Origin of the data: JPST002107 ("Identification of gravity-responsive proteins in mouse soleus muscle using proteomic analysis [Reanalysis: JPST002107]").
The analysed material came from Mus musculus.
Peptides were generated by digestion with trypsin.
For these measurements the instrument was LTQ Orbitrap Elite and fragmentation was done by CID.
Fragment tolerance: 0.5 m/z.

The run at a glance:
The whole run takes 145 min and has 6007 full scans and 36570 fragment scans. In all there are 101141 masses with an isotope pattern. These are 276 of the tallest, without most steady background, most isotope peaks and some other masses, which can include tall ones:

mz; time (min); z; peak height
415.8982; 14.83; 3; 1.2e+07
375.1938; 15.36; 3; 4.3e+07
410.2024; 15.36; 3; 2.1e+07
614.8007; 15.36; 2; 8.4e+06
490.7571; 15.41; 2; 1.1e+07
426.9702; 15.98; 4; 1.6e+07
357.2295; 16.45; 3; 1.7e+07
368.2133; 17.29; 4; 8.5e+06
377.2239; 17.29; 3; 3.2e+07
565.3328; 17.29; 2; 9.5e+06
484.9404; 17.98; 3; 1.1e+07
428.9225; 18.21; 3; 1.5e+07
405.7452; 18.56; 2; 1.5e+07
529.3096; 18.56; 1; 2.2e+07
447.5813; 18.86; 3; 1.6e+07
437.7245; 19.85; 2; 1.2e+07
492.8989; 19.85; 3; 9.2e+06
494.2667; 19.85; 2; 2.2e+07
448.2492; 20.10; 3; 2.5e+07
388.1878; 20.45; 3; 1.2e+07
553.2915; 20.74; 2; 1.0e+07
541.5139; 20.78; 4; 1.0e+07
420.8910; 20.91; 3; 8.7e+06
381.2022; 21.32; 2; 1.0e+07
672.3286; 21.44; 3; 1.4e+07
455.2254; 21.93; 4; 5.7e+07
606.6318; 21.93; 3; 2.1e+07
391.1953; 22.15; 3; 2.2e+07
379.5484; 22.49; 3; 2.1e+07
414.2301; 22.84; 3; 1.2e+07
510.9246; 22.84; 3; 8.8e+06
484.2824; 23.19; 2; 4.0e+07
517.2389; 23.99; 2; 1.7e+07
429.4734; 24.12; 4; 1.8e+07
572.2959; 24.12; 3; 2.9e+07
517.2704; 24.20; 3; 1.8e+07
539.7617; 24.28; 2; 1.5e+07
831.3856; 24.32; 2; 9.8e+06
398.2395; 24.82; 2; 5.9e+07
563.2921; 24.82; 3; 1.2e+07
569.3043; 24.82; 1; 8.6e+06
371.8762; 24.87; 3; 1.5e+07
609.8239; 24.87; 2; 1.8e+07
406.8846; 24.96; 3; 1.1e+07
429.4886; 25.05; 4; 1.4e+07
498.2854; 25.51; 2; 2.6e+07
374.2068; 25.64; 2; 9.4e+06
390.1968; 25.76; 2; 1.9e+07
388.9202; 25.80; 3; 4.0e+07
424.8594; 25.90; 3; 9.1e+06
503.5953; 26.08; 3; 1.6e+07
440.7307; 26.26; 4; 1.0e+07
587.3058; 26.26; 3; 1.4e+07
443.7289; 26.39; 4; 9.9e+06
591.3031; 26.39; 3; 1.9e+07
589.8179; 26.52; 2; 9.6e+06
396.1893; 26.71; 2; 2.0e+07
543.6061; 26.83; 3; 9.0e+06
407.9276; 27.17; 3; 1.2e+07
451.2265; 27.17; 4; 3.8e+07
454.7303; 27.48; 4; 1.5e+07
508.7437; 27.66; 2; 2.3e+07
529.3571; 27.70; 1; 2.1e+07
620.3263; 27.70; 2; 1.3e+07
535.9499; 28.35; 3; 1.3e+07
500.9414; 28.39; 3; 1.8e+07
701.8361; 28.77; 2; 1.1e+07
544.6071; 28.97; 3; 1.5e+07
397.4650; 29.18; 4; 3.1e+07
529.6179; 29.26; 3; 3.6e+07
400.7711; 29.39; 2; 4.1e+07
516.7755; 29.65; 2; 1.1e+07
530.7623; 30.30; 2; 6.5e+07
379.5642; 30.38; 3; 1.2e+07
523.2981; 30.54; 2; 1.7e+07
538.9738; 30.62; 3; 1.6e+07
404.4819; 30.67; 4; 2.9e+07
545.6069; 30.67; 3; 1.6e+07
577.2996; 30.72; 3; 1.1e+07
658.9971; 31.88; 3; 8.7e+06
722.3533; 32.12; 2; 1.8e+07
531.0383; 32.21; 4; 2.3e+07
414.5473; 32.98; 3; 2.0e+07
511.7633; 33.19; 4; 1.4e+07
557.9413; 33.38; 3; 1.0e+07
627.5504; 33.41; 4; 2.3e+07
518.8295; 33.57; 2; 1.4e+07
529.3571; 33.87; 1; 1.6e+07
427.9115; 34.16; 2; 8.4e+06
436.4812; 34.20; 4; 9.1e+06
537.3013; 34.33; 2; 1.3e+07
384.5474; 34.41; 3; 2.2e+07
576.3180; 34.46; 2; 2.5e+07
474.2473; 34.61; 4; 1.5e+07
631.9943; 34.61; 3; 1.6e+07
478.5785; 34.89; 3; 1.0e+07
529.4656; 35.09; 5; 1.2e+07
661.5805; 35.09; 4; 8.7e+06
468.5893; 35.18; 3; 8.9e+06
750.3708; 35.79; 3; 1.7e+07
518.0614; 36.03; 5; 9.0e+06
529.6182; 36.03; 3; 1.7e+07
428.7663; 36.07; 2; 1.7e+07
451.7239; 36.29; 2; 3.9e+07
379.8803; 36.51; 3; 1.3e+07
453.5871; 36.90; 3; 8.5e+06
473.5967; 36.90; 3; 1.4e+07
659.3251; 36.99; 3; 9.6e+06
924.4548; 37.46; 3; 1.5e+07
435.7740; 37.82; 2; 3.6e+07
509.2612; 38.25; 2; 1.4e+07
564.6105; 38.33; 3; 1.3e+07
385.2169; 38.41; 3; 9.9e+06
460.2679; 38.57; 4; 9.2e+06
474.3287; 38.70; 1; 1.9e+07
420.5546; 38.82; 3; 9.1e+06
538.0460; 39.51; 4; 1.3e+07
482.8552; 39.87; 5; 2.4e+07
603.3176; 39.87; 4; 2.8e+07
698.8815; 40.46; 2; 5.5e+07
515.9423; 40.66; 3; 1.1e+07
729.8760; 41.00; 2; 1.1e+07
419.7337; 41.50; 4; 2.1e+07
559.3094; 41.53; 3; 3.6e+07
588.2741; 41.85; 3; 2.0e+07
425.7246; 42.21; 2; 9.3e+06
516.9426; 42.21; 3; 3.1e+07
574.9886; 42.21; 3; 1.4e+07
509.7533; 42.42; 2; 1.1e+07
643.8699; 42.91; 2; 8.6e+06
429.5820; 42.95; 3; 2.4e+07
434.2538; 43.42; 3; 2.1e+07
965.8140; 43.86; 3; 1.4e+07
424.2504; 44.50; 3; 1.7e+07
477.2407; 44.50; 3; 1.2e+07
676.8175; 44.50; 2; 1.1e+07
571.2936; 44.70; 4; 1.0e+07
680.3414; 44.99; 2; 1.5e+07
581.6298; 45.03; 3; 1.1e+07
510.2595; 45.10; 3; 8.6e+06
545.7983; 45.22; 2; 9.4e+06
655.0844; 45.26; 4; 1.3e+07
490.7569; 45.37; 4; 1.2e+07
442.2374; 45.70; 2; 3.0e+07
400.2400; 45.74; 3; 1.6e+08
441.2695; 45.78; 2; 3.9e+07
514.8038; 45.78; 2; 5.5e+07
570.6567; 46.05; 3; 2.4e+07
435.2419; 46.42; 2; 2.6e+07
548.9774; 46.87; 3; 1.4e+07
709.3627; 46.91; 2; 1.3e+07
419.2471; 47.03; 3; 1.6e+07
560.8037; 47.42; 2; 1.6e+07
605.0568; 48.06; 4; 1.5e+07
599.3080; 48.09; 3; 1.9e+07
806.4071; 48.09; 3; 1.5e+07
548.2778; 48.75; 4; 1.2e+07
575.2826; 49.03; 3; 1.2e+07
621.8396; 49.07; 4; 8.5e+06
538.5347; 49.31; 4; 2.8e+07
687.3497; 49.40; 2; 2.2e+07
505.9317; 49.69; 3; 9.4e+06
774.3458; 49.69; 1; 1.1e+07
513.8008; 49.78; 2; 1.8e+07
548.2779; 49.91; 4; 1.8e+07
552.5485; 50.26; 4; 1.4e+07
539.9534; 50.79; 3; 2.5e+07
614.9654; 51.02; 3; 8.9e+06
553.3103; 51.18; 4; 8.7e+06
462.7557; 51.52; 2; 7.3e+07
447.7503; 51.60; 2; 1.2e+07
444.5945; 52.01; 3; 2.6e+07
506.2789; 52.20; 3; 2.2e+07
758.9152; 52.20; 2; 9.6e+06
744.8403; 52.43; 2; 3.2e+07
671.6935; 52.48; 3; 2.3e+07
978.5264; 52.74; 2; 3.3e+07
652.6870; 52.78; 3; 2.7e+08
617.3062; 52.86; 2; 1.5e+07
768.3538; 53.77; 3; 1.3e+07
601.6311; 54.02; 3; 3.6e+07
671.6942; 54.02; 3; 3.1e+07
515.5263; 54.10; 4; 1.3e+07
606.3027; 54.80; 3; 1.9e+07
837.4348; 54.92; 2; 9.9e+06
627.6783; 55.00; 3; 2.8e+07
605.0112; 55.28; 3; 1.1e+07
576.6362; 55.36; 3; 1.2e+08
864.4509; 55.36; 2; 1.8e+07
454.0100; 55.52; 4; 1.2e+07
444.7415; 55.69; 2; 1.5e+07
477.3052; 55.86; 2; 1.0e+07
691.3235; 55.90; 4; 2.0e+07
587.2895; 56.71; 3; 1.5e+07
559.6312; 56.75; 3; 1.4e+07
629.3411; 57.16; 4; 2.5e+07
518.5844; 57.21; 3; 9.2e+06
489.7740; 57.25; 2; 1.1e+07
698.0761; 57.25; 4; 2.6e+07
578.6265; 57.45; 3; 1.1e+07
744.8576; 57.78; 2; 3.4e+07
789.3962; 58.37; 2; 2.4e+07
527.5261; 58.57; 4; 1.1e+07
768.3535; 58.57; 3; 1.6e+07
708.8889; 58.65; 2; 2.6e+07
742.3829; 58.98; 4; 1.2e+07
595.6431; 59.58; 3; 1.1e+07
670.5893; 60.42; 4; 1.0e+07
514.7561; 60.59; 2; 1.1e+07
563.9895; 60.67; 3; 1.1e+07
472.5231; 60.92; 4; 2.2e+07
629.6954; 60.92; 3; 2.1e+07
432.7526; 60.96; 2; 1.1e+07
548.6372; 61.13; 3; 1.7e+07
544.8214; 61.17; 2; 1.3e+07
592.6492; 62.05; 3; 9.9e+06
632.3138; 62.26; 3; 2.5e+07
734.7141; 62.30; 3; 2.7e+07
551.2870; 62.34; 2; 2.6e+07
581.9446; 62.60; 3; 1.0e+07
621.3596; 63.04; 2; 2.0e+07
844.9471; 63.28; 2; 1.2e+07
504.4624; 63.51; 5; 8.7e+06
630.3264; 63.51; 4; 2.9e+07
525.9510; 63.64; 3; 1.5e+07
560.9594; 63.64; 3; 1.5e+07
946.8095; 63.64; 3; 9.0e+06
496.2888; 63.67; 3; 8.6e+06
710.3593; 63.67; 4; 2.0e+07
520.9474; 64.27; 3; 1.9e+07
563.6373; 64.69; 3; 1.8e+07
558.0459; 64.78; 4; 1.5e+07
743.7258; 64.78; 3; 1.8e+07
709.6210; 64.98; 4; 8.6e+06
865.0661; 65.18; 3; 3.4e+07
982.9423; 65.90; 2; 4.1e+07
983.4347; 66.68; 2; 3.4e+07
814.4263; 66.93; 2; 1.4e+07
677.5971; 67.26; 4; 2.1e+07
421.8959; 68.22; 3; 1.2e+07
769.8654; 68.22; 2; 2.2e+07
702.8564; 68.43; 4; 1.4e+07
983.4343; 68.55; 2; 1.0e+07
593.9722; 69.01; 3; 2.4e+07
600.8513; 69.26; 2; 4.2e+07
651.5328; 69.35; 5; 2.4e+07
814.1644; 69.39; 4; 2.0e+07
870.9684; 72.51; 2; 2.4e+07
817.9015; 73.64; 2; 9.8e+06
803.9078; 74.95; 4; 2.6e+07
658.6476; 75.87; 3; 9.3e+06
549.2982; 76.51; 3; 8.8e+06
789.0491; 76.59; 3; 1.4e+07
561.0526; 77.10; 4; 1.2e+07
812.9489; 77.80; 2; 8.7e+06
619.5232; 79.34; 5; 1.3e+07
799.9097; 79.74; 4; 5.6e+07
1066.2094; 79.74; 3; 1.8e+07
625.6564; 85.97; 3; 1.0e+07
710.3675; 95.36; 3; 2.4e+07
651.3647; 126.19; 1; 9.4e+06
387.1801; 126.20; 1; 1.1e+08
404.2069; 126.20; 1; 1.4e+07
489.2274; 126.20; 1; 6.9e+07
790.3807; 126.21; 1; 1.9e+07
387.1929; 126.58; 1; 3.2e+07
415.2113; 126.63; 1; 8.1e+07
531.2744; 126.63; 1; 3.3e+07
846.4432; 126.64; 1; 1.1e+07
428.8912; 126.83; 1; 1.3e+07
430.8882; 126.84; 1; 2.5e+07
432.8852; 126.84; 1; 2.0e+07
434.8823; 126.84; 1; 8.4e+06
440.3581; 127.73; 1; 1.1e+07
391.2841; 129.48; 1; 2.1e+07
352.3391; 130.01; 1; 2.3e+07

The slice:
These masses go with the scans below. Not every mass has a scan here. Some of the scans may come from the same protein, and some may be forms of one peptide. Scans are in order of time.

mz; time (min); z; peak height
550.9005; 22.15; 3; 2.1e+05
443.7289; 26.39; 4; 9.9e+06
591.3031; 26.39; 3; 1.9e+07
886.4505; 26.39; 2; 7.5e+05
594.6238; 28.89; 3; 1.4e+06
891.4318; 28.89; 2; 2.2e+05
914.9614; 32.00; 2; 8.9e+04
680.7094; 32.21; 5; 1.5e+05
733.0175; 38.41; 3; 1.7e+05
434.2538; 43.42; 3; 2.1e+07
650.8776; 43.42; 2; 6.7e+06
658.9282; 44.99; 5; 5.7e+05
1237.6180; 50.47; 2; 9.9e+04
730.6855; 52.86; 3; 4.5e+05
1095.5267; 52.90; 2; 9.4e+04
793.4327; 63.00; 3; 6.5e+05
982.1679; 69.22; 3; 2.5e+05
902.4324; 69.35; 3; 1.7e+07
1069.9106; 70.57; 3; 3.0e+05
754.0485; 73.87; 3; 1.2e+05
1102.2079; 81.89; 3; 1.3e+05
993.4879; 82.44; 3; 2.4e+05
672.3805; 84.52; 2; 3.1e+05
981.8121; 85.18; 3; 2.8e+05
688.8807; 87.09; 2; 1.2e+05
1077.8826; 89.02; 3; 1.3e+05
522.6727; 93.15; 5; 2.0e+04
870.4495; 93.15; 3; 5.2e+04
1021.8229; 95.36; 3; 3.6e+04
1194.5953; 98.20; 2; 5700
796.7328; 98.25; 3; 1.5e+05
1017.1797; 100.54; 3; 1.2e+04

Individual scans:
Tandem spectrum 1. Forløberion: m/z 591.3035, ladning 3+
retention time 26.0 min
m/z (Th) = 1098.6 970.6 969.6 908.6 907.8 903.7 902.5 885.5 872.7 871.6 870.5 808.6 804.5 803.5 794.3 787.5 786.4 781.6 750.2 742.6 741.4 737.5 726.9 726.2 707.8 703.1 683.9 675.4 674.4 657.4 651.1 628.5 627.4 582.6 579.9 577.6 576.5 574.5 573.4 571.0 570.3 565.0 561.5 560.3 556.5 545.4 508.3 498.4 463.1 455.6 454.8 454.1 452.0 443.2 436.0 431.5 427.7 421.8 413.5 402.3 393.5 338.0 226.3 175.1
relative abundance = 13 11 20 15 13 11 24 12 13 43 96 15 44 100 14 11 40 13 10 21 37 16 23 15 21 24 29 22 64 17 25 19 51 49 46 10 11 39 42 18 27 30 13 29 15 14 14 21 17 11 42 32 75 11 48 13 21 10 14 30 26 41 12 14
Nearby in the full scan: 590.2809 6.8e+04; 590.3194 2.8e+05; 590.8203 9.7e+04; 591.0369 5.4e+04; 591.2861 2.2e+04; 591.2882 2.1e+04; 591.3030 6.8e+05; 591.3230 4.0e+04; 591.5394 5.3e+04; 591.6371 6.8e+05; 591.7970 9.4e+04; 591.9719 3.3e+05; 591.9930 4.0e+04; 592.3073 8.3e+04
Interpretation: VRELENEVENEQKR
Estimated confidence: confident, 99%
Alternative assignments: none
From: Myosin-4 (Myh4, Q5SX39)
Peak annotations:
y6+	803.5
b7+	870.5
y7++	452.0
y5+	674.4
b5+	627.4
b7++	436.0
y6+ iso1	804.5
b7+ iso1	871.6
y9++	573.4
y5++	338.0
y6-NH3+	786.4
b6+	741.4
y6++	402.3
y4+	560.3
y7+	902.5
y5+ iso1	675.4
b4+	498.4
b6+ iso1	742.6
b8+	969.6
b5+ iso1	628.5
y5-NH3+	657.4
y1+	175.1
y4+ iso1	561.5
b9+	1098.6
y7-NH3+	885.5
y7+ iso1	903.7
y6-NH3+ iso1	787.5
b8+ iso1	970.6

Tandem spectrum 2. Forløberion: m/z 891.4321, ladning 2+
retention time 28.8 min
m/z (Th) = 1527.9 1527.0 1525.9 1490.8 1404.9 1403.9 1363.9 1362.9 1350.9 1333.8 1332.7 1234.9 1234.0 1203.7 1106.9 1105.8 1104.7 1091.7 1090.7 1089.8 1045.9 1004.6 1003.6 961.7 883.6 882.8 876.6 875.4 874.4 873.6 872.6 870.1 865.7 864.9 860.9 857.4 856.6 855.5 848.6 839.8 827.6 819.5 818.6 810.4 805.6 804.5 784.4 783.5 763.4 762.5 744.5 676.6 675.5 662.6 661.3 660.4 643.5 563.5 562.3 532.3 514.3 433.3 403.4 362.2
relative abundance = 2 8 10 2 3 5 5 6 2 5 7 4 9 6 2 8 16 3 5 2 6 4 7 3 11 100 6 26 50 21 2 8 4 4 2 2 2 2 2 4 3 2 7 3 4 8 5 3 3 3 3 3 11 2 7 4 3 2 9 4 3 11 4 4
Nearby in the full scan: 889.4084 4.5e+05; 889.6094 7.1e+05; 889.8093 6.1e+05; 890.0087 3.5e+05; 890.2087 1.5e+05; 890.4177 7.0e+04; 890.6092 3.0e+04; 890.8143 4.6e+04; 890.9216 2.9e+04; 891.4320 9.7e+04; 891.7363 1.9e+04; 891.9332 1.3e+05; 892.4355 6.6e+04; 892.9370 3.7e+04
Interpretation: QKYEETQAELEASQK
Estimated confidence: confident, 99%
Alternative assignments: none
From: Myosin-4 (Myh4, Q5SX39)
Peak annotations:
precursor-H2O++	882.8
y10+	1104.7
y6+	675.5
y4+	433.3
y13+	1525.9
y11+	1234.0
y5+	562.3
y13+ iso1	1527.0
y10+ iso1	1105.8
y7+	804.5
b11-NH3+	1332.7
y9+	1003.6
b5-NH3+	661.3
y12+	1362.9
b10-NH3+	1203.7
b11-NH3+ iso1	1333.8
y12+ iso1	1363.9
y11+ iso1	1234.9
y7+ iso1	805.6
y3+	362.2
y9+ iso1	1004.6
b5-H2O+	660.4
b3-NH3+	403.4
b4-NH3+	532.3
y14++	827.6
y13++	763.4
y6+ iso1	676.6
b6-NH3+	762.5
b13-NH3+	1490.8

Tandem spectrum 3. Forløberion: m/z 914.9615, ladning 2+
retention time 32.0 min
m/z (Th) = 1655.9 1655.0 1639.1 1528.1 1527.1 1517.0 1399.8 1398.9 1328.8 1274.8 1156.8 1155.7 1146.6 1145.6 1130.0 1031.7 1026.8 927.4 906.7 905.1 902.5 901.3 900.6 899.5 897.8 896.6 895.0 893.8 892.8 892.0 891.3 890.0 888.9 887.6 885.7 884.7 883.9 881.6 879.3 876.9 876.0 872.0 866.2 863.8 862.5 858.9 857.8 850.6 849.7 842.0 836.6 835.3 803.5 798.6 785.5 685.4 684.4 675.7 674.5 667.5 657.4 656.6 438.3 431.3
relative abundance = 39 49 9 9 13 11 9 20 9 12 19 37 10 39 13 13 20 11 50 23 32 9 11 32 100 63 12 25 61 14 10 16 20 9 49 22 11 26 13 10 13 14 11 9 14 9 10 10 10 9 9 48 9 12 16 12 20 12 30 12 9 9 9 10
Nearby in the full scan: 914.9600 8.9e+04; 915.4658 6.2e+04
Against scan 1, this peptide measures about 57.02 Da heavier. Shared peaks include that scan's y5+, y6+ and y7+. Moved by the same mass: that scan's b5+ to 684.4, b6+ to 798.6, b7+ to 927.4, b8+ to 1026.8, b9+ to 1155.7.
Interpretation: [Carbamidomethyl]-VRELENEVENEQKR
Estimated confidence: leaning, 70%
Alternative assignments: VRE[Carbamidomethyl]LENEVENEQKR - doubtful, 10%
The peaks do not settle the modification site.
From: Myosin-4 (Myh4, Q5SX39), if the peptide is right
Peak annotations (first sequence):
b13+	1655.0
b13+ iso1	1655.9
y9+	1145.6
b9+	1155.7
y7+	902.5
y5+	674.5
b8+	1026.8
b11+	1398.9
b5+	684.4
b9+ iso1	1156.8
y6-H2O+	785.5
y8+	1031.7
b5-NH3+	667.5
y10+	1274.8
b6+	798.6
b7+	927.4
y12+	1517.0
y3+	431.3
y9+ iso1	1146.6
y5-NH3+	657.4
y6+	803.5
a5+ or y5-H2O+	656.6
b11+ iso1	1399.8

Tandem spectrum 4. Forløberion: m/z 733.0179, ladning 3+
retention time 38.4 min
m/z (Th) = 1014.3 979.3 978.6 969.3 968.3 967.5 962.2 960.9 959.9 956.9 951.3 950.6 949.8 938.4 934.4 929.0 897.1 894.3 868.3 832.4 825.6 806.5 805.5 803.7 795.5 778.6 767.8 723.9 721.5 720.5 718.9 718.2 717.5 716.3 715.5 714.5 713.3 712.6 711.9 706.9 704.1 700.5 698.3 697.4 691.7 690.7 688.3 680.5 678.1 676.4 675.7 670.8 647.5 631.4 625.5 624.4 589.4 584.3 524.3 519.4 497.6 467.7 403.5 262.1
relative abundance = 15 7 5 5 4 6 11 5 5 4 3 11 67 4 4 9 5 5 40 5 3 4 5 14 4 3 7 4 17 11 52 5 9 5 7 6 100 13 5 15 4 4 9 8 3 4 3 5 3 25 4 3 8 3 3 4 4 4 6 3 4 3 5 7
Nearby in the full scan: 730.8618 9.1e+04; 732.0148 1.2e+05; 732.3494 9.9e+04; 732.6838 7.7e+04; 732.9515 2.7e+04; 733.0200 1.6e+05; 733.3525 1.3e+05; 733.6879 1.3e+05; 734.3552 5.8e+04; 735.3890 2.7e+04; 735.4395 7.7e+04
Interpretation: [Carbamyl]-QKYEETQAELEASQKESR
Estimated confidence: leaning, 70%
Alternative assignments: QK[Carbamyl]YEETQAELEASQKESR - doubtful, 20%
The peaks do not settle the modification site.
From: Myosin-4 (Myh4, Q5SX39)
Peak annotations (first sequence):
y16++	949.8
y15++	868.3
y17+++	676.4
b5+	721.5
y14++	803.7
y6-NH3+	717.5
y5+	647.5
y4+	519.4

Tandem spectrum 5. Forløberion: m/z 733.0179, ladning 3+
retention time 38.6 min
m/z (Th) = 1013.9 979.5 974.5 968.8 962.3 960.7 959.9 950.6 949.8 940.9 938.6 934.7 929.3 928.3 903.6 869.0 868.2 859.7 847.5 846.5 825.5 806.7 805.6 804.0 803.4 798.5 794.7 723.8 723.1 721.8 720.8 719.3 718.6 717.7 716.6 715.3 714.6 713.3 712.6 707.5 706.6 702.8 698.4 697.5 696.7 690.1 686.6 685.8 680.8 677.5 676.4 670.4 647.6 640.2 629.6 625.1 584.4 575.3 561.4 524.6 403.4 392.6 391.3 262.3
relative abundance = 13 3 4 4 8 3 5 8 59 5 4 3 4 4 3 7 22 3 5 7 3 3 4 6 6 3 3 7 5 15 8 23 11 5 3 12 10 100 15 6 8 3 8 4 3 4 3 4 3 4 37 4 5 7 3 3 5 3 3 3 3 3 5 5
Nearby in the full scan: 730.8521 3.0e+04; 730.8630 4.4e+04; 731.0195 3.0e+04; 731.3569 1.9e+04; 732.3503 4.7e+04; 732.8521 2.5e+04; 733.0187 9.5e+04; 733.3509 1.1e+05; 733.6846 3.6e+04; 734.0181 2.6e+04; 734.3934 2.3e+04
Interpretation: [Carbamyl]-QKYEETQAELEASQKESR
Estimated confidence: leaning, 75%
Alternative assignments: QK[Carbamyl]YEETQAELEASQKESR - doubtful, 10%
The peaks do not settle the modification site.
From: Myosin-4 (Myh4, Q5SX39)
Peak annotations (first sequence):
y16++	949.8
y17+++	676.4
y15++	868.2
y17++	1013.9
y14++	803.4
y2+	262.3

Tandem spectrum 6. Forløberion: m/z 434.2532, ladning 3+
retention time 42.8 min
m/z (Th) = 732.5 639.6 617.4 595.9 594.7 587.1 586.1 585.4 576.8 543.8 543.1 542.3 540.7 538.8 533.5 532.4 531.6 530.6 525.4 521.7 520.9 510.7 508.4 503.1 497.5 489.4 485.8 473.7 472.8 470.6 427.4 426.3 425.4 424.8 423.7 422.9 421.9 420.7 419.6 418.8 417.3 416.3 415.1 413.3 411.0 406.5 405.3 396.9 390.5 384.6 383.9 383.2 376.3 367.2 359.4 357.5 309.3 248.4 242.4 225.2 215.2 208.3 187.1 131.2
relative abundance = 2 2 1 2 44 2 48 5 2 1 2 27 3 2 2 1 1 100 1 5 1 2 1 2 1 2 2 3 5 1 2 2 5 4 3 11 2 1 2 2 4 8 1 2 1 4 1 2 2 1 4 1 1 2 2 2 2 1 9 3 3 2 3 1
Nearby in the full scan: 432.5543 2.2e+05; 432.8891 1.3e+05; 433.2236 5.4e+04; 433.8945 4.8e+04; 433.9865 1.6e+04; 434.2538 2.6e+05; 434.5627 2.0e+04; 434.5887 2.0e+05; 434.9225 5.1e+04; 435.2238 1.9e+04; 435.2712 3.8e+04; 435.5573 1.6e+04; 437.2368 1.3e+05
Interpretation: LQDLVDKLQTK
Estimated confidence: confident, 99%
Alternative assignments: none
From: Myosin-4 (Myh4, Q5SX39)
Peak annotations:
y9++	530.6
y10++	594.7
b2+	242.4
y7++	416.3
y8++	472.8
b2-NH3+	225.2
y5++	309.3

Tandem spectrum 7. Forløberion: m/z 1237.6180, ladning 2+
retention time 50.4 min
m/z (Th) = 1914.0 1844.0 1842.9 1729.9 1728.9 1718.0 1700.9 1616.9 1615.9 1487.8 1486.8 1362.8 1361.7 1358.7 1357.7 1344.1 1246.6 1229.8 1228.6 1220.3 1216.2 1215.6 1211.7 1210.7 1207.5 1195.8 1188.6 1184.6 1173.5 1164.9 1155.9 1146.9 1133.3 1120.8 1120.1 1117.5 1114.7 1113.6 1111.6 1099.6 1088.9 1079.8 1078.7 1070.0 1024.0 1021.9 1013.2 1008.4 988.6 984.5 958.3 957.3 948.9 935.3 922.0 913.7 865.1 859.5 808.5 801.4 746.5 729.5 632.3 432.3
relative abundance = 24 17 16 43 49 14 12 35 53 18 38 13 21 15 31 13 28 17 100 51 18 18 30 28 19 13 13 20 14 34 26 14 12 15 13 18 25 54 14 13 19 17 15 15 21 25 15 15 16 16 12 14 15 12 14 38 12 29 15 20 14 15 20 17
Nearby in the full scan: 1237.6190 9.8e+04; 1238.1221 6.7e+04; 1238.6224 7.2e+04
Interpretation: [Carbamyl]-IKELTERAEDEEEINAELTAK
Estimated confidence: leaning, 65%
Alternative assignments: IK[Carbamyl]ELTERAEDEEEINAELTAK - doubtful, 20%
The peaks do not settle the modification site.
From: Myosin-4 (Myh4, Q5SX39)
Peak annotations (first sequence):
b9+	1113.6
b13+	1615.9
b14+	1728.9
b14+ iso1	1729.9
b12+	1486.8
b7+	913.7
b13+ iso1	1616.9
b20++	1164.9
b11+	1357.7
y8+	859.5
y11+	1246.6
b10-H2O+	1210.7
b9+ iso1	1114.7
b16+	1914.0
y12+	1361.7
y6+	632.3
b12+ iso1	1487.8
y10+	1117.5
y4+	432.3
b15+ iso1	1844.0
b15+	1842.9
y9+	988.6
b8+	984.5
b11+ iso1	1358.7
a6+	729.5
b18++	1078.7
b13++	808.5
y7+	746.5
y15+	1718.0
b15++	922.0
y12+ iso1	1362.8
y10-H2O+	1099.6
y15-NH3+ or a14+	1700.9
b14++	865.1

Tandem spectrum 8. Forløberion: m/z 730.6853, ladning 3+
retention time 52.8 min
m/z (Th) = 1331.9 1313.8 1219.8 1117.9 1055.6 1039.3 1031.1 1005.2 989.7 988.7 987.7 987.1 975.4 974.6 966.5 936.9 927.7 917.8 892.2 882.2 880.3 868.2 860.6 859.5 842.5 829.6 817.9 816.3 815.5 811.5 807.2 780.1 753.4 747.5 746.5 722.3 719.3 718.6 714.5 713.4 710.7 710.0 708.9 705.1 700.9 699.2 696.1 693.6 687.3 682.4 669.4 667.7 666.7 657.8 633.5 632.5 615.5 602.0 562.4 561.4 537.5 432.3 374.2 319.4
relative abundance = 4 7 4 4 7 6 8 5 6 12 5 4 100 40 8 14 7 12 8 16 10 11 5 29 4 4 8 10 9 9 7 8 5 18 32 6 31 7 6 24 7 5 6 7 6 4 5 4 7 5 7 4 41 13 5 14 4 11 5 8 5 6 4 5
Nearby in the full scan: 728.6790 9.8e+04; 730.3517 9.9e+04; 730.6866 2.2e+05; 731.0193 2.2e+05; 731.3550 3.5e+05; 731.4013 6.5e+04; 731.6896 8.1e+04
Interpretation: ELTERAEDEEEINAELTAK
Estimated confidence: confident, 99%
Alternative assignments: none
From: Myosin-4 (Myh4, Q5SX39)
Peak annotations:
b11++	666.7
y17++	974.6
y7+	746.5
y8+ or y15++	859.5
y7+ iso1	747.5
y6+	632.5
b16++	936.9
y9+	988.7
b10++	602.0
b15++	880.3
b14++	815.5
b7-H2O+	811.5
y5+	561.4
b13++	780.1
y18++	1031.1
y4+	432.3
y9+ iso1	989.7
b6-H2O+	682.4
b9++	537.5
y6+ iso1	633.5
b17++	987.1
b7+	829.6

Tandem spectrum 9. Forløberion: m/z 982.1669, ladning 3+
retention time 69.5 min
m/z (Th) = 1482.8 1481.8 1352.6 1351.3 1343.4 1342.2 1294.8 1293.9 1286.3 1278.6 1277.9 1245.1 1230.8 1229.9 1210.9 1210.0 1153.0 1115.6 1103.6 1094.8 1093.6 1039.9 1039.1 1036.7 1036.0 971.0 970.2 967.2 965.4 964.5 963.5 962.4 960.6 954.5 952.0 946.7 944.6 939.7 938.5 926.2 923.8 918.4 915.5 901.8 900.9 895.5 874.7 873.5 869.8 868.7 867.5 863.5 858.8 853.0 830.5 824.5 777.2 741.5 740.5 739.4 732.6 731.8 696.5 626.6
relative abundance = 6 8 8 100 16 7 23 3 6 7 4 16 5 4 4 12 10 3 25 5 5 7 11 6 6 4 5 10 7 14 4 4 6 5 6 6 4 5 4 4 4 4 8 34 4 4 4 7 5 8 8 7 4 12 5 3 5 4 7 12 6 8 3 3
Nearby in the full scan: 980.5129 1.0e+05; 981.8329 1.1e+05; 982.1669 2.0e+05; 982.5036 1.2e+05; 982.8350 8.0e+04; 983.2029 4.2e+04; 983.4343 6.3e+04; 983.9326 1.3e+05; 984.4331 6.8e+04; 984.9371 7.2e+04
Interpretation: LQFHNVKPEC[Carbamidomethyl]LDAYNKIC[Carbamidomethyl]Q[Deamidated]EVLPK
Estimated confidence: tentative, 60%
Alternative assignments: LQFHNVKPEC[Carbamidomethyl]LDAYN[Deamidated]KIC[Carbamidomethyl]QEVLPK - doubtful, 15%
The peaks do not settle the modification site.
From: Protein NipSnap homolog 2 (Nipsnap2, O55126), if the peptide is right
Peak annotations (first sequence):
b22++	1351.3
y18++	1103.6
b21++	1294.8
y22-H2O++	1343.4
b20++	1245.1
b8+	964.5
y21+++	853.0
y20++	1210.0
b6+	739.4
y19++	1153.0
y22++	1352.6
b12+	1481.8
b7+	867.5
b15++	915.5
y21++	1278.6
b6+ iso1	740.5
b8+ iso1	965.4
b17++	1036.0
b12+ iso1	1482.8
b9+	1093.6
y9+	1115.6

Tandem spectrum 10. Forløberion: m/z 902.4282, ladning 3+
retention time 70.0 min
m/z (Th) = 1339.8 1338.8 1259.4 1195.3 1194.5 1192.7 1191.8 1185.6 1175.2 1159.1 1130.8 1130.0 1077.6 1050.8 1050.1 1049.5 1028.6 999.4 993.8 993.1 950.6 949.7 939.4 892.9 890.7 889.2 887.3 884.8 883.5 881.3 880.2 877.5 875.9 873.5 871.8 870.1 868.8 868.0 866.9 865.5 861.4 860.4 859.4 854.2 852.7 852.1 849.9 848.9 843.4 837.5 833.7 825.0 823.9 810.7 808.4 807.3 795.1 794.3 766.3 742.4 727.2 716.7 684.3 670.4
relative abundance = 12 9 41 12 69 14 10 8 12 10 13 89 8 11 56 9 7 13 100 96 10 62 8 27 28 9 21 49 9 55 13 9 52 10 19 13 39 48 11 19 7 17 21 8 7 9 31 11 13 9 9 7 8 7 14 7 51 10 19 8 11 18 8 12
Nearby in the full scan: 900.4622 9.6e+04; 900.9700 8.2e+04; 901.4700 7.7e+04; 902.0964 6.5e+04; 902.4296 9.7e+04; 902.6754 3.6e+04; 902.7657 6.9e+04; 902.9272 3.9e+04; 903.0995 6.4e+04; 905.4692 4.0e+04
Interpretation: no peptide assigned

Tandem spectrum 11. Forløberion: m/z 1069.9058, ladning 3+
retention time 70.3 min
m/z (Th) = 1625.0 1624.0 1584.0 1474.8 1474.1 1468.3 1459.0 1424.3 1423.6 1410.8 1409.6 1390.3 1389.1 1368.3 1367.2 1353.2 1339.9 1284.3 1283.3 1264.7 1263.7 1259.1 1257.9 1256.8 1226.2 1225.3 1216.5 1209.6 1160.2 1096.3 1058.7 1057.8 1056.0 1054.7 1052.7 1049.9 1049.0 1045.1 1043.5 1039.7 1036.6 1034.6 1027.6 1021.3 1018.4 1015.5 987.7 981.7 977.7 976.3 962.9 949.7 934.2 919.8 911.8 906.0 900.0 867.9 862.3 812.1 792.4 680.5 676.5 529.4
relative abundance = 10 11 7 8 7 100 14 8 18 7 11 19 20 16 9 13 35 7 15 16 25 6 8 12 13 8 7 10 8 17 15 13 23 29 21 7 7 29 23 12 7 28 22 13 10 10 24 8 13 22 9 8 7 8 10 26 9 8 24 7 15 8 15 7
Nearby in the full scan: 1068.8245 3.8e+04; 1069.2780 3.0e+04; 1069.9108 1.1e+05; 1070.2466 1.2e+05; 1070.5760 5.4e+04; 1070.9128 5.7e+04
Interpretation: RVAEQELLDASERVQ[Deamidated]LLHTQNTSLINTK
Estimated confidence: tentative, 50%
Alternative assignments: RVAEQELLDASER[Deamidated]VQLLHTQNTSLINTK - doubtful, 10%; RVAEQ[Deamidated]ELLDASERVQLLHTQNTSLINTK - doubtful, 5%
The peaks do not settle the modification site.
From: Myosin-4 (Myh4, Q5SX39), if the peptide is right
Peak annotations (first sequence):
b9+	1054.7
b18++	1045.1
b26+++	987.7
b25++	1423.6
y11+	1256.8
y9+	1018.4
b24++	1367.2
y11+ iso1	1257.9
b25+++	949.7
b21++	1216.5
y16++	934.2

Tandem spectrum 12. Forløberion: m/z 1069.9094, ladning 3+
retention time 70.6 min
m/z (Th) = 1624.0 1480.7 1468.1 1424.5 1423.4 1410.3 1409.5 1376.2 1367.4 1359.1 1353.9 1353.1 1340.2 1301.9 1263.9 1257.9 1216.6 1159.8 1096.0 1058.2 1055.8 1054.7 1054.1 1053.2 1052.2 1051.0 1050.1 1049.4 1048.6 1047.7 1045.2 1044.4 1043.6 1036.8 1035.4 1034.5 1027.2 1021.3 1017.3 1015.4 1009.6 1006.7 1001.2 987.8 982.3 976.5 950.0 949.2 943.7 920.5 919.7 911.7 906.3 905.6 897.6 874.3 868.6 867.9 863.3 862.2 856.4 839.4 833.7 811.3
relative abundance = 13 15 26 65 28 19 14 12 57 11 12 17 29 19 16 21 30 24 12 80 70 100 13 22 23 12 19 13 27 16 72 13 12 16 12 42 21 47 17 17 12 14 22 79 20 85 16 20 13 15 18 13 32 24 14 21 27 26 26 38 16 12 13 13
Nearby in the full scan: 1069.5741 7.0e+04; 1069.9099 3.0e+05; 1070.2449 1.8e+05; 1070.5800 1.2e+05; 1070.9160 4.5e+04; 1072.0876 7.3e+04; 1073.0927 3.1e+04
Interpretation: RVAEQELLDASERVQ[Deamidated]LLHTQNTSLINTK
Estimated confidence: doubtful, 25%
Alternative assignments: RVAEQ[Deamidated]ELLDASERVQLLHTQNTSLINTK - doubtful, 15%
The peaks do not settle the modification site.
From: Myosin-4 (Myh4, Q5SX39), if the peptide is right
Peak annotations (first sequence):
b9+	1054.7
b17++	976.5
b26+++	987.8
b18++	1045.2
b9+ iso1	1055.8
b24++	1367.4
b27+++	1021.3
b21++	1216.6
b20++	1159.8
b26++ or b13-NH3+	1480.7
b19++	1096.0

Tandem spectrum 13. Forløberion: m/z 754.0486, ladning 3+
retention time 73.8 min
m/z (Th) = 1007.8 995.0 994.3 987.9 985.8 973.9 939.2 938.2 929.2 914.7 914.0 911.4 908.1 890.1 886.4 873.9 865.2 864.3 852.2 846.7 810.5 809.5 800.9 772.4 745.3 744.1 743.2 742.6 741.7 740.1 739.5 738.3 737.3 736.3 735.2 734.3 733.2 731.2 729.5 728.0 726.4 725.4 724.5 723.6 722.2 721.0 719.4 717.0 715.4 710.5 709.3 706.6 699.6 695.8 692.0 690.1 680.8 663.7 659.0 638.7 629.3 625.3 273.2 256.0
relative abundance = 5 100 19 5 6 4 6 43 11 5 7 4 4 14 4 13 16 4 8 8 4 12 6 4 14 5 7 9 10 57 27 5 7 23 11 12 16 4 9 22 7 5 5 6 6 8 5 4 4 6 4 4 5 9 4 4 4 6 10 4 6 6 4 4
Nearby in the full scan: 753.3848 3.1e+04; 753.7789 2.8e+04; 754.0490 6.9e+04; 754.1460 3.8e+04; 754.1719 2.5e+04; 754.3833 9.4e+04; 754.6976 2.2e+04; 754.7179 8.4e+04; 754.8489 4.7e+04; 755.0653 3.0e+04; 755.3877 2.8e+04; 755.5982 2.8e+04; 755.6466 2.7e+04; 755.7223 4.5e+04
Interpretation: TK[Carbamyl]LEQQVDDLEGSLEQEKK
Estimated confidence: leaning, 75%
Alternative assignments: [Carbamyl]-TKLEQQVDDLEGSLEQEKK - doubtful, 15%
The peaks do not settle the modification site.
From: Myosin-4 (Myh4, Q5SX39) (or a close relative)
Peak annotations (first sequence):
y17++	995.0
y16++	938.2
y13-H2O++	736.3
b15++	865.2
y13++	745.3
y15++	873.9
y14++	809.5
b16++ or y16-H2O++	929.2
y12++	695.8
b5-H2O+	625.3
b2+	273.2

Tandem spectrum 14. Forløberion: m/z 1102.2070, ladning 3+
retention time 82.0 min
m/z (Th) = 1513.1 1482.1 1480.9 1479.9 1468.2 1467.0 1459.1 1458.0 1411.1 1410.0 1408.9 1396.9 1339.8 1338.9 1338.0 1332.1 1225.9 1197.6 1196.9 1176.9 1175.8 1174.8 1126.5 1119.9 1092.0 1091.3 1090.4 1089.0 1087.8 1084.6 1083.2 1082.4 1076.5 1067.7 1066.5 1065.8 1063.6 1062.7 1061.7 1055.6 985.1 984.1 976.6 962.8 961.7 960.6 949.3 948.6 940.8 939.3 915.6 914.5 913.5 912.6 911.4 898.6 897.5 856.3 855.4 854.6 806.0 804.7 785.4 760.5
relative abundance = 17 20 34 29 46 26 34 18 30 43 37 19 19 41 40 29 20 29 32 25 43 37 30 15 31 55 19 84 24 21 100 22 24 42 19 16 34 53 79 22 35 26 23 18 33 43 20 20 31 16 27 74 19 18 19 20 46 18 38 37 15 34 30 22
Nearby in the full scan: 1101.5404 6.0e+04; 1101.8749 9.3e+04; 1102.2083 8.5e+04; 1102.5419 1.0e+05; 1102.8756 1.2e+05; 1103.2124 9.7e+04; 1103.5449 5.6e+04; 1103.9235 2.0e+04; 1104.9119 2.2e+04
Interpretation: no peptide assigned

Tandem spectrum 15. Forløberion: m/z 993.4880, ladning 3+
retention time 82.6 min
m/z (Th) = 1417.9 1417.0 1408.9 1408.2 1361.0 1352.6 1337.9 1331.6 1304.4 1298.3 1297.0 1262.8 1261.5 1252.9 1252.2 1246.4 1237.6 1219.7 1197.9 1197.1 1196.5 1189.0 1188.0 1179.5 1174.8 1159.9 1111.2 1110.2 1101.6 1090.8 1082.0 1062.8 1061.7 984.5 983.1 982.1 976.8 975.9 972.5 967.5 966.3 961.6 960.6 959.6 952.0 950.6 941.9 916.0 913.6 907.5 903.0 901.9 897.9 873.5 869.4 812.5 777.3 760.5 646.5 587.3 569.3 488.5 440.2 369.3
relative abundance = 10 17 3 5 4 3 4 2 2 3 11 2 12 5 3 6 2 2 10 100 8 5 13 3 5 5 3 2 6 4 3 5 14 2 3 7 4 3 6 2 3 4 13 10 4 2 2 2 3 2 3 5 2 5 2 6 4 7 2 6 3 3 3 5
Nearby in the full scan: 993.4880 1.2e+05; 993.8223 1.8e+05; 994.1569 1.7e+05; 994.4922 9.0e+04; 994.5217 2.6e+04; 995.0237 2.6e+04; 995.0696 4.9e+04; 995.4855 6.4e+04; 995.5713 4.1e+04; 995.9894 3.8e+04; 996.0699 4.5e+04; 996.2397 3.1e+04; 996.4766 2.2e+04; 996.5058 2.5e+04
Interpretation: EEQAEPDGTEVADKAAYLTSLNSADLLK
Estimated confidence: confident, 99%
Alternative assignments: none
From: Myosin-4 (Myh4, Q5SX39)
Peak annotations:
y23++	1197.1
b27++ or y27-NH3++	1417.0
y10+	1061.7
y23-H2O++ or y23-NH3++	1188.0
y9+	960.6
y24++	1261.5
y25++	1297.0
b18++	959.6
y7+	760.5
b5+	587.3
y10+ iso1	1062.8
y8+	873.5
y11+	1174.8
y21++	1090.8
y12+	1337.9
y26++	1361.0
y9+ iso1	961.6
y13+	1408.9
b5-H2O+	569.3
b4-H2O+	440.2
b21++	1110.2
y6+	646.5

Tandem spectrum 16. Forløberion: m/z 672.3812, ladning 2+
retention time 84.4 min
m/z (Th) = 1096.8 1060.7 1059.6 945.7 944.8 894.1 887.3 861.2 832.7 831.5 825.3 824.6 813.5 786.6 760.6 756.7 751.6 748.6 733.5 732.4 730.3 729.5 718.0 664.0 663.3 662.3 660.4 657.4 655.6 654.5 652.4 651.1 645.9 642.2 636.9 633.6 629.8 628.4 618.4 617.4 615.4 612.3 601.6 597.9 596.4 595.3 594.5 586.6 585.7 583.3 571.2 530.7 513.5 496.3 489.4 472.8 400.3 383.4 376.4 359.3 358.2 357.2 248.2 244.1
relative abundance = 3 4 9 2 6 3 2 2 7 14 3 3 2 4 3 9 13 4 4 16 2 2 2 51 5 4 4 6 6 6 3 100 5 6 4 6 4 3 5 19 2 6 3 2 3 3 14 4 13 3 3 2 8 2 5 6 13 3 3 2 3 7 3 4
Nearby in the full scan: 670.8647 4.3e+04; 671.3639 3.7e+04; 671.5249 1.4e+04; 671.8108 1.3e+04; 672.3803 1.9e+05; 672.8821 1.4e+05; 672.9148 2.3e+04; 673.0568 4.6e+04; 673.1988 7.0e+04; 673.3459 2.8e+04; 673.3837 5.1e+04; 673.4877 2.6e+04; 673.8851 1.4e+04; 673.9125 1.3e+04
Interpretation: [Carbamyl]-LQDLVDKLQTK
Estimated confidence: fairly confident, 90%
Alternative assignments: none
From: Myosin-4 (Myh4, Q5SX39)
Peak annotations:
y5+	617.4
y6+	732.4
y7+	831.5
b5-H2O+ or y10++	594.5
b3+	400.3
y9+	1059.6
b4+	513.5
y7+ iso1	832.7
b5+	612.3
y4+	489.4
y5+ iso1	618.4
y6+ iso1	733.5
y9+ iso1	1060.7
y2+	248.2
y3+	376.4
b9+	1096.8
b4-NH3+	496.3
y7-H2O+	813.5

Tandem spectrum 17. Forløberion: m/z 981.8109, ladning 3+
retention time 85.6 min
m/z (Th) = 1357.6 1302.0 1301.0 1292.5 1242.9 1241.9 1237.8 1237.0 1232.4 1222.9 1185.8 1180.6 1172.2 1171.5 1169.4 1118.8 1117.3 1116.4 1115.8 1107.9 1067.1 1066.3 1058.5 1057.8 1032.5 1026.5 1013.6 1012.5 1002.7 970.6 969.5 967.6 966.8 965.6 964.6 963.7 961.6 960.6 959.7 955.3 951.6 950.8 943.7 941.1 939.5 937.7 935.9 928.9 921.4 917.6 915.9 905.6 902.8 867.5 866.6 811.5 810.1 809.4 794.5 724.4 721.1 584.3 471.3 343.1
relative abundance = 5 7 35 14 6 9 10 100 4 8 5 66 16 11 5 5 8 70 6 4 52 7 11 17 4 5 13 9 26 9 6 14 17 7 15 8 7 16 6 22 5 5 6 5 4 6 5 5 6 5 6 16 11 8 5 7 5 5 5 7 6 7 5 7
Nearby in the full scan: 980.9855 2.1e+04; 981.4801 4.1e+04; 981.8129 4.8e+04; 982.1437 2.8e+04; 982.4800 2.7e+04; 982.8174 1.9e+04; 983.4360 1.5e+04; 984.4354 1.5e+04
Interpretation: no peptide assigned

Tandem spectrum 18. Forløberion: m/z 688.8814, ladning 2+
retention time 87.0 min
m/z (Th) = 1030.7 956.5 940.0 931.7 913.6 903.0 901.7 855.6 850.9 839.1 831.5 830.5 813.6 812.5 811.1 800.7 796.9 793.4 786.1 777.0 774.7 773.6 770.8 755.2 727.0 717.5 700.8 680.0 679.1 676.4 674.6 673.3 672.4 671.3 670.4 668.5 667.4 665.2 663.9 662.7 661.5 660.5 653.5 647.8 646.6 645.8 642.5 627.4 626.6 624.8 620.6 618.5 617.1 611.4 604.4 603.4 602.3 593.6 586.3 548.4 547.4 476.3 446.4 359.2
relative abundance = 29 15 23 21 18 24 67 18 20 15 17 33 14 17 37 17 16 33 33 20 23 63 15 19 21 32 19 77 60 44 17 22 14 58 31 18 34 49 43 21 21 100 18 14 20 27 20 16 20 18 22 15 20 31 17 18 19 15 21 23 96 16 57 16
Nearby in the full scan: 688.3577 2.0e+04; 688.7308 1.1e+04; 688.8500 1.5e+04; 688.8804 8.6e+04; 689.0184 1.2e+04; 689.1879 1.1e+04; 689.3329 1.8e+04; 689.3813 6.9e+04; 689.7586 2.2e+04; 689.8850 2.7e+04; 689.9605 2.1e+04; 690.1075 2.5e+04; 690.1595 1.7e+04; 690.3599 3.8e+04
Interpretation: VGW[Trp->Kynurenin]EQLLTSIAR
Estimated confidence: fairly confident, 85%
Alternative assignments: none
From: Alpha-actinin-3 (Actn3, O88990)
Peak annotations:
y6+	660.5
y5+	547.4
precursor-H2O++	680.0
y8+	901.7
y7+	773.6
y4+	446.4
b7+	830.5
b6+	717.5
y9+	1030.7
y7+ iso1	774.7
y5+ iso1	548.4
y6+ iso1	661.5
b5-H2O+	586.3
b8-H2O+	913.6
b5+	604.4
b7-H2O+	812.5
b7+ iso1	831.5
b4+	476.3
y3+	359.2

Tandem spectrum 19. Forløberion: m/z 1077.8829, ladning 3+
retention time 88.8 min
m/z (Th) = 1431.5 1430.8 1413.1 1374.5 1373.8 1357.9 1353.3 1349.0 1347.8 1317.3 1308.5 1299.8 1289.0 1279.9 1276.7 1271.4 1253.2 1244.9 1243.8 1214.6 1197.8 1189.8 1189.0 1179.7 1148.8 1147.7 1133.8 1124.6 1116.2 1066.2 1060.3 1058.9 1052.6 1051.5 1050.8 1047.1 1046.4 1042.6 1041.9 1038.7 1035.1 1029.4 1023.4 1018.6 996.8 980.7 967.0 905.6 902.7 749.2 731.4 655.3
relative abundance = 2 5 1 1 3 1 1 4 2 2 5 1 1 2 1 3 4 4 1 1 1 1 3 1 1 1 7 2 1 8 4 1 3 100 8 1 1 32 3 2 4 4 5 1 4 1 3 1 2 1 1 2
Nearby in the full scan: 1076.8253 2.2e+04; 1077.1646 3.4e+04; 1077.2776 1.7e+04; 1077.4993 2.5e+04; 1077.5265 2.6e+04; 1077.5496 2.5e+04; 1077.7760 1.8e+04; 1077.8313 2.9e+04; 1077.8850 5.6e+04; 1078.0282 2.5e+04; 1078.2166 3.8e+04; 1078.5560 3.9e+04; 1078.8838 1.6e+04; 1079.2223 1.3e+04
Interpretation: ENKNLQQEISDLTEQ[Deamidated]IAEGGKHIHELEK
Estimated confidence: leaning, 65%
Alternative assignments: ENKNLQQEISDLTEQIAEGGKHIHELEK picked at isotope +1 - doubtful, 10%
Deamidation and a 13C precursor both add about 1 Da.
From: Myosin-4 (Myh4, Q5SX39) (or a close relative), if the peptide is right
Peak annotations (first sequence):
b18++	1042.6
y25++	1430.8
y22++	1253.2
y17++	967.0
y24++	1373.8
y21++	1189.0
y20++	1124.6
y23++	1317.3

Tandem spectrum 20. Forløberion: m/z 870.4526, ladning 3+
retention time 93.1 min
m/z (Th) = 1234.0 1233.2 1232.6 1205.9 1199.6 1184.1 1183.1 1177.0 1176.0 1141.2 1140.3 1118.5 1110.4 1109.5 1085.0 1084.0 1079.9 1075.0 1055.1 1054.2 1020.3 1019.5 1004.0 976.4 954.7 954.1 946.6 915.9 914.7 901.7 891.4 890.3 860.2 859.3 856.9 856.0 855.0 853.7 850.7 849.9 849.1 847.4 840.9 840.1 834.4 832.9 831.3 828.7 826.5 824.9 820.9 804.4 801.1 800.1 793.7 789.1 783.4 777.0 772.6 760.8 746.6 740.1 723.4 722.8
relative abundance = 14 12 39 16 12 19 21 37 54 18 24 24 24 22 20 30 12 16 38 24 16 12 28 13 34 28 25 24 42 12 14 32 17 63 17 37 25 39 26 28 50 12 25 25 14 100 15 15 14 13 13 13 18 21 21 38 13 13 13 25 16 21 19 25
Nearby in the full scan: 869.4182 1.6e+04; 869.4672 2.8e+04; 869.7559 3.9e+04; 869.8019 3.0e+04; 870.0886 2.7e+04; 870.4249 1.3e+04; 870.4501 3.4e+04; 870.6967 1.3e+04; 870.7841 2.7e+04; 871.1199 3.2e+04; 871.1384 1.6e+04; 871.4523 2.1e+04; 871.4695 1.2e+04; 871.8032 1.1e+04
Interpretation: NMEQTVKDLQHRLDEAEQLALK
Estimated confidence: confident, 99%
Alternative assignments: none
From: Myosin-4 (Myh4, Q5SX39) (or a close relative)
Peak annotations:
y14++ or y21+++	832.9
b20++	1176.0
b21++	1232.6
y15++	890.3
y16++	954.1
b14++	855.0
b19++	1140.3
y18++	1054.2
b7+	831.3
y7+	772.6
y8+	901.7
b17++	1019.5

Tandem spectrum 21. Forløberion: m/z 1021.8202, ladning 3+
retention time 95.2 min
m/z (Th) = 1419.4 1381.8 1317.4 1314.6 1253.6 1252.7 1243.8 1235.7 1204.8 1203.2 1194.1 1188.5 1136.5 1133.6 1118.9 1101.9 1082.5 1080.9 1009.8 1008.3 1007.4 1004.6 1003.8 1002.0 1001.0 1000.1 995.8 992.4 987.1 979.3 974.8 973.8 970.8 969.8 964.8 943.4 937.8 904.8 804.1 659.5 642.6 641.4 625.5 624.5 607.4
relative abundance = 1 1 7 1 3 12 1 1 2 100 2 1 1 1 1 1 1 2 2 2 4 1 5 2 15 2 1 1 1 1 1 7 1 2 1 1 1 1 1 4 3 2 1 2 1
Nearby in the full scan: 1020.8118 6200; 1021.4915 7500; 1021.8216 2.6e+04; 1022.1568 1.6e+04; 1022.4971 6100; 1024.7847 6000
Interpretation: NDLQLQVQSETENLMDAEERC[Carbamidomethyl]EGLIK picked at isotope +1
Estimated confidence: doubtful, 15%
Alternative assignments: TSNQEVPFDVPELWFGDDR[Deamidated]PSLSPSSR - doubtful, 10%
Peak annotations (first sequence):
b21++	1252.7
b22++	1317.4
y10+	1204.8

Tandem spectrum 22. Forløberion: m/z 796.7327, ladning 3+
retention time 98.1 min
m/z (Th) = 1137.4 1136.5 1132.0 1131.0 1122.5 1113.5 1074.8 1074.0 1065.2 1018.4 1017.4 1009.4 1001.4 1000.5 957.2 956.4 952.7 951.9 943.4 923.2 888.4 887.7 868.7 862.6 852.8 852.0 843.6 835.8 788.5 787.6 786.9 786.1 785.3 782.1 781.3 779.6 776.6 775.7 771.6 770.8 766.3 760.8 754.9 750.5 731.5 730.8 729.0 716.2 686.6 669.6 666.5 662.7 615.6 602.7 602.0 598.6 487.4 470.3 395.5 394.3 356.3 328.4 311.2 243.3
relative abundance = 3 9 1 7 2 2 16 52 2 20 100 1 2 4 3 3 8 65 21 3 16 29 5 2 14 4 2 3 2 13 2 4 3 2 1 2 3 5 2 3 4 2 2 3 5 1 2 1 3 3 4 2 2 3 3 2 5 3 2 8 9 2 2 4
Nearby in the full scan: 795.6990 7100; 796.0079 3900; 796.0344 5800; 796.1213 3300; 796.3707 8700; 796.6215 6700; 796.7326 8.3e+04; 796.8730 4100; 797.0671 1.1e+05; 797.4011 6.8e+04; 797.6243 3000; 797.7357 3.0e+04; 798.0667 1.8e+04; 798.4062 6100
Interpretation: [Carbamidomethyl]-ANLMQAEIEELRASLEQTER
Estimated confidence: fairly confident, 85%
Alternative assignments: none
From: Myosin-4 (Myh4, Q5SX39)
Peak annotations:
y17++	1017.4
y16++	951.9
y18++	1074.0
y15++	887.7
y13++	787.6
b3+	356.3
y19++	1131.0
b4+	487.4
y6+	775.7
b2+	243.3
y11++	666.5
b6+	686.6
b4-NH3+	470.3
y6+ iso1	776.6
y10++	602.0
b5+	615.6

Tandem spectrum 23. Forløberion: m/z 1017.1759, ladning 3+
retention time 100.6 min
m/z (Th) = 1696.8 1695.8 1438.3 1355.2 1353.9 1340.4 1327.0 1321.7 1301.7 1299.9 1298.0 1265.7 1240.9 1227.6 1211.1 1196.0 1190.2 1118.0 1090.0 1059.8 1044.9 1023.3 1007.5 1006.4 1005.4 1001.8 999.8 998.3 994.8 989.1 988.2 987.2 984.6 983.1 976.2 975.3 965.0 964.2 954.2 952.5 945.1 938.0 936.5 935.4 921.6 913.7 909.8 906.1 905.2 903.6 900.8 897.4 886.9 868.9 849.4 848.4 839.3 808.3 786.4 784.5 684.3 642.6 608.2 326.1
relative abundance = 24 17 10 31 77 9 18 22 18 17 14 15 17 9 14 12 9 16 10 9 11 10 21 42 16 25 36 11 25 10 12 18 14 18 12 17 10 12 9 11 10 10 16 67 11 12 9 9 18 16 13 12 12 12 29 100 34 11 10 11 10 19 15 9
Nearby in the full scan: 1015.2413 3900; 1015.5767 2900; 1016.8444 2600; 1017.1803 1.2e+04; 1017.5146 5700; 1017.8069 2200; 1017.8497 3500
Interpretation: VLELDNVKSEIIPMFSN[Deamidated]LASDEQDSVR
Estimated confidence: tentative, 50%
Alternative assignments: VLELDNVKSEIIPMFSNLASDEQ[Deamidated]DSVR - doubtful, 30%
The peaks do not settle the modification site.
From: Serine/threonine-protein phosphatase 2A 65 kDa regulatory subunit A alpha isoform (Ppp2r1a, Q76MZ3), if the peptide is right
Peak annotations (first sequence):
y7+	848.4
b12+	1353.9
y8+	935.4
y9+	1006.4
y7+ iso1	849.4
y15+	1696.8
y12+	1321.7
y9+ iso1	1007.5
y22++	1240.9
y24+++	903.6
y8+ iso1	936.5
y23++	1298.0
b26++	1438.3
b6+	684.3

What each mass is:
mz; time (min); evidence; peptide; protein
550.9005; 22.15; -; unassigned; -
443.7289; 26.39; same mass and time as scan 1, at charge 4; VRELENEVENEQKR; Myh4
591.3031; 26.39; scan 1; VRELENEVENEQKR; Myh4
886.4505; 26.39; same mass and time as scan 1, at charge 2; VRELENEVENEQKR; Myh4
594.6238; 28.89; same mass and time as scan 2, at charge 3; QKYEETQAELEASQK; Myh4
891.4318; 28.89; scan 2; QKYEETQAELEASQK; Myh4
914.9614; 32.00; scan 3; [Carbamidomethyl]-VRELENEVENEQKR (uncertain); Myh4, if the peptide is right
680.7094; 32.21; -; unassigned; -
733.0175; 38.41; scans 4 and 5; [Carbamyl]-QKYEETQAELEASQKESR (site uncertain); Myh4
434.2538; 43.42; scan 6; LQDLVDKLQTK; Myh4
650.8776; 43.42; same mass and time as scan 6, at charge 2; LQDLVDKLQTK; Myh4
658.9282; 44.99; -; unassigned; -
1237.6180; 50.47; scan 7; [Carbamyl]-IKELTERAEDEEEINAELTAK (site uncertain); Myh4
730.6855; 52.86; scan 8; ELTERAEDEEEINAELTAK; Myh4
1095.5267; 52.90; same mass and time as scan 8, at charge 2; ELTERAEDEEEINAELTAK; Myh4
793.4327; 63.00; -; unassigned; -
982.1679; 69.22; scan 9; LQFHNVKPEC[Carbamidomethyl]LDAYNKIC[Carbamidomethyl]Q[Deamidated]EVLPK (uncertain); Nipsnap2, if the peptide is right
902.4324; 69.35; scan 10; unassigned; -
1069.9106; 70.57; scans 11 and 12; RVAEQELLDASERVQ[Deamidated]LLHTQNTSLINTK (only a guess); Myh4, if the peptide is right
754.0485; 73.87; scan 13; TK[Carbamyl]LEQQVDDLEGSLEQEKK (site uncertain); Myh4 (or a close relative)
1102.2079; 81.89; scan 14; unassigned; -
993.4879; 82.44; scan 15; EEQAEPDGTEVADKAAYLTSLNSADLLK; Myh4
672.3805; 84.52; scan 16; [Carbamyl]-LQDLVDKLQTK; Myh4
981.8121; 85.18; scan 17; unassigned; -
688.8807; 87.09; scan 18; VGW[Trp->Kynurenin]EQLLTSIAR; Actn3
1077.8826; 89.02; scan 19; ENKNLQQEISDLTEQ[Deamidated]IAEGGKHIHELEK (uncertain); Myh4 (or a close relative), if the peptide is right
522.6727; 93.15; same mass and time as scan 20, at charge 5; NMEQTVKDLQHRLDEAEQLALK; Myh4 (or a close relative)
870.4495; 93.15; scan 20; NMEQTVKDLQHRLDEAEQLALK; Myh4 (or a close relative)
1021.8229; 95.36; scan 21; NDLQLQVQSETENLMDAEERC[Carbamidomethyl]EGLIK picked at isotope +1 (only a guess); -
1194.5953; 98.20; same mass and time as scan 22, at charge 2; [Carbamidomethyl]-ANLMQAEIEELRASLEQTER; Myh4
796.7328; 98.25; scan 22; [Carbamidomethyl]-ANLMQAEIEELRASLEQTER; Myh4
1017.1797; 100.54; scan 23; VLELDNVKSEIIPMFSN[Deamidated]LASDEQDSVR (uncertain); Ppp2r1a, if the peptide is right

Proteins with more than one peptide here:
- Scans 1, 2, 4, 5, 6, 7, 8, 13, 15, 16, 20 and 22: 10 peptides of Myosin-4 (Myh4, Q5SX39). These scans cover residues 373-400, 923-943, 1029-1047, 1462-1479, 1682-1701, 1789-1810, 1823-1836 and 1868-1878 of its 1939 residues. 2 of the peptides could also come from a close relative. Scans 3, 11, 12 and 19 may belong here too.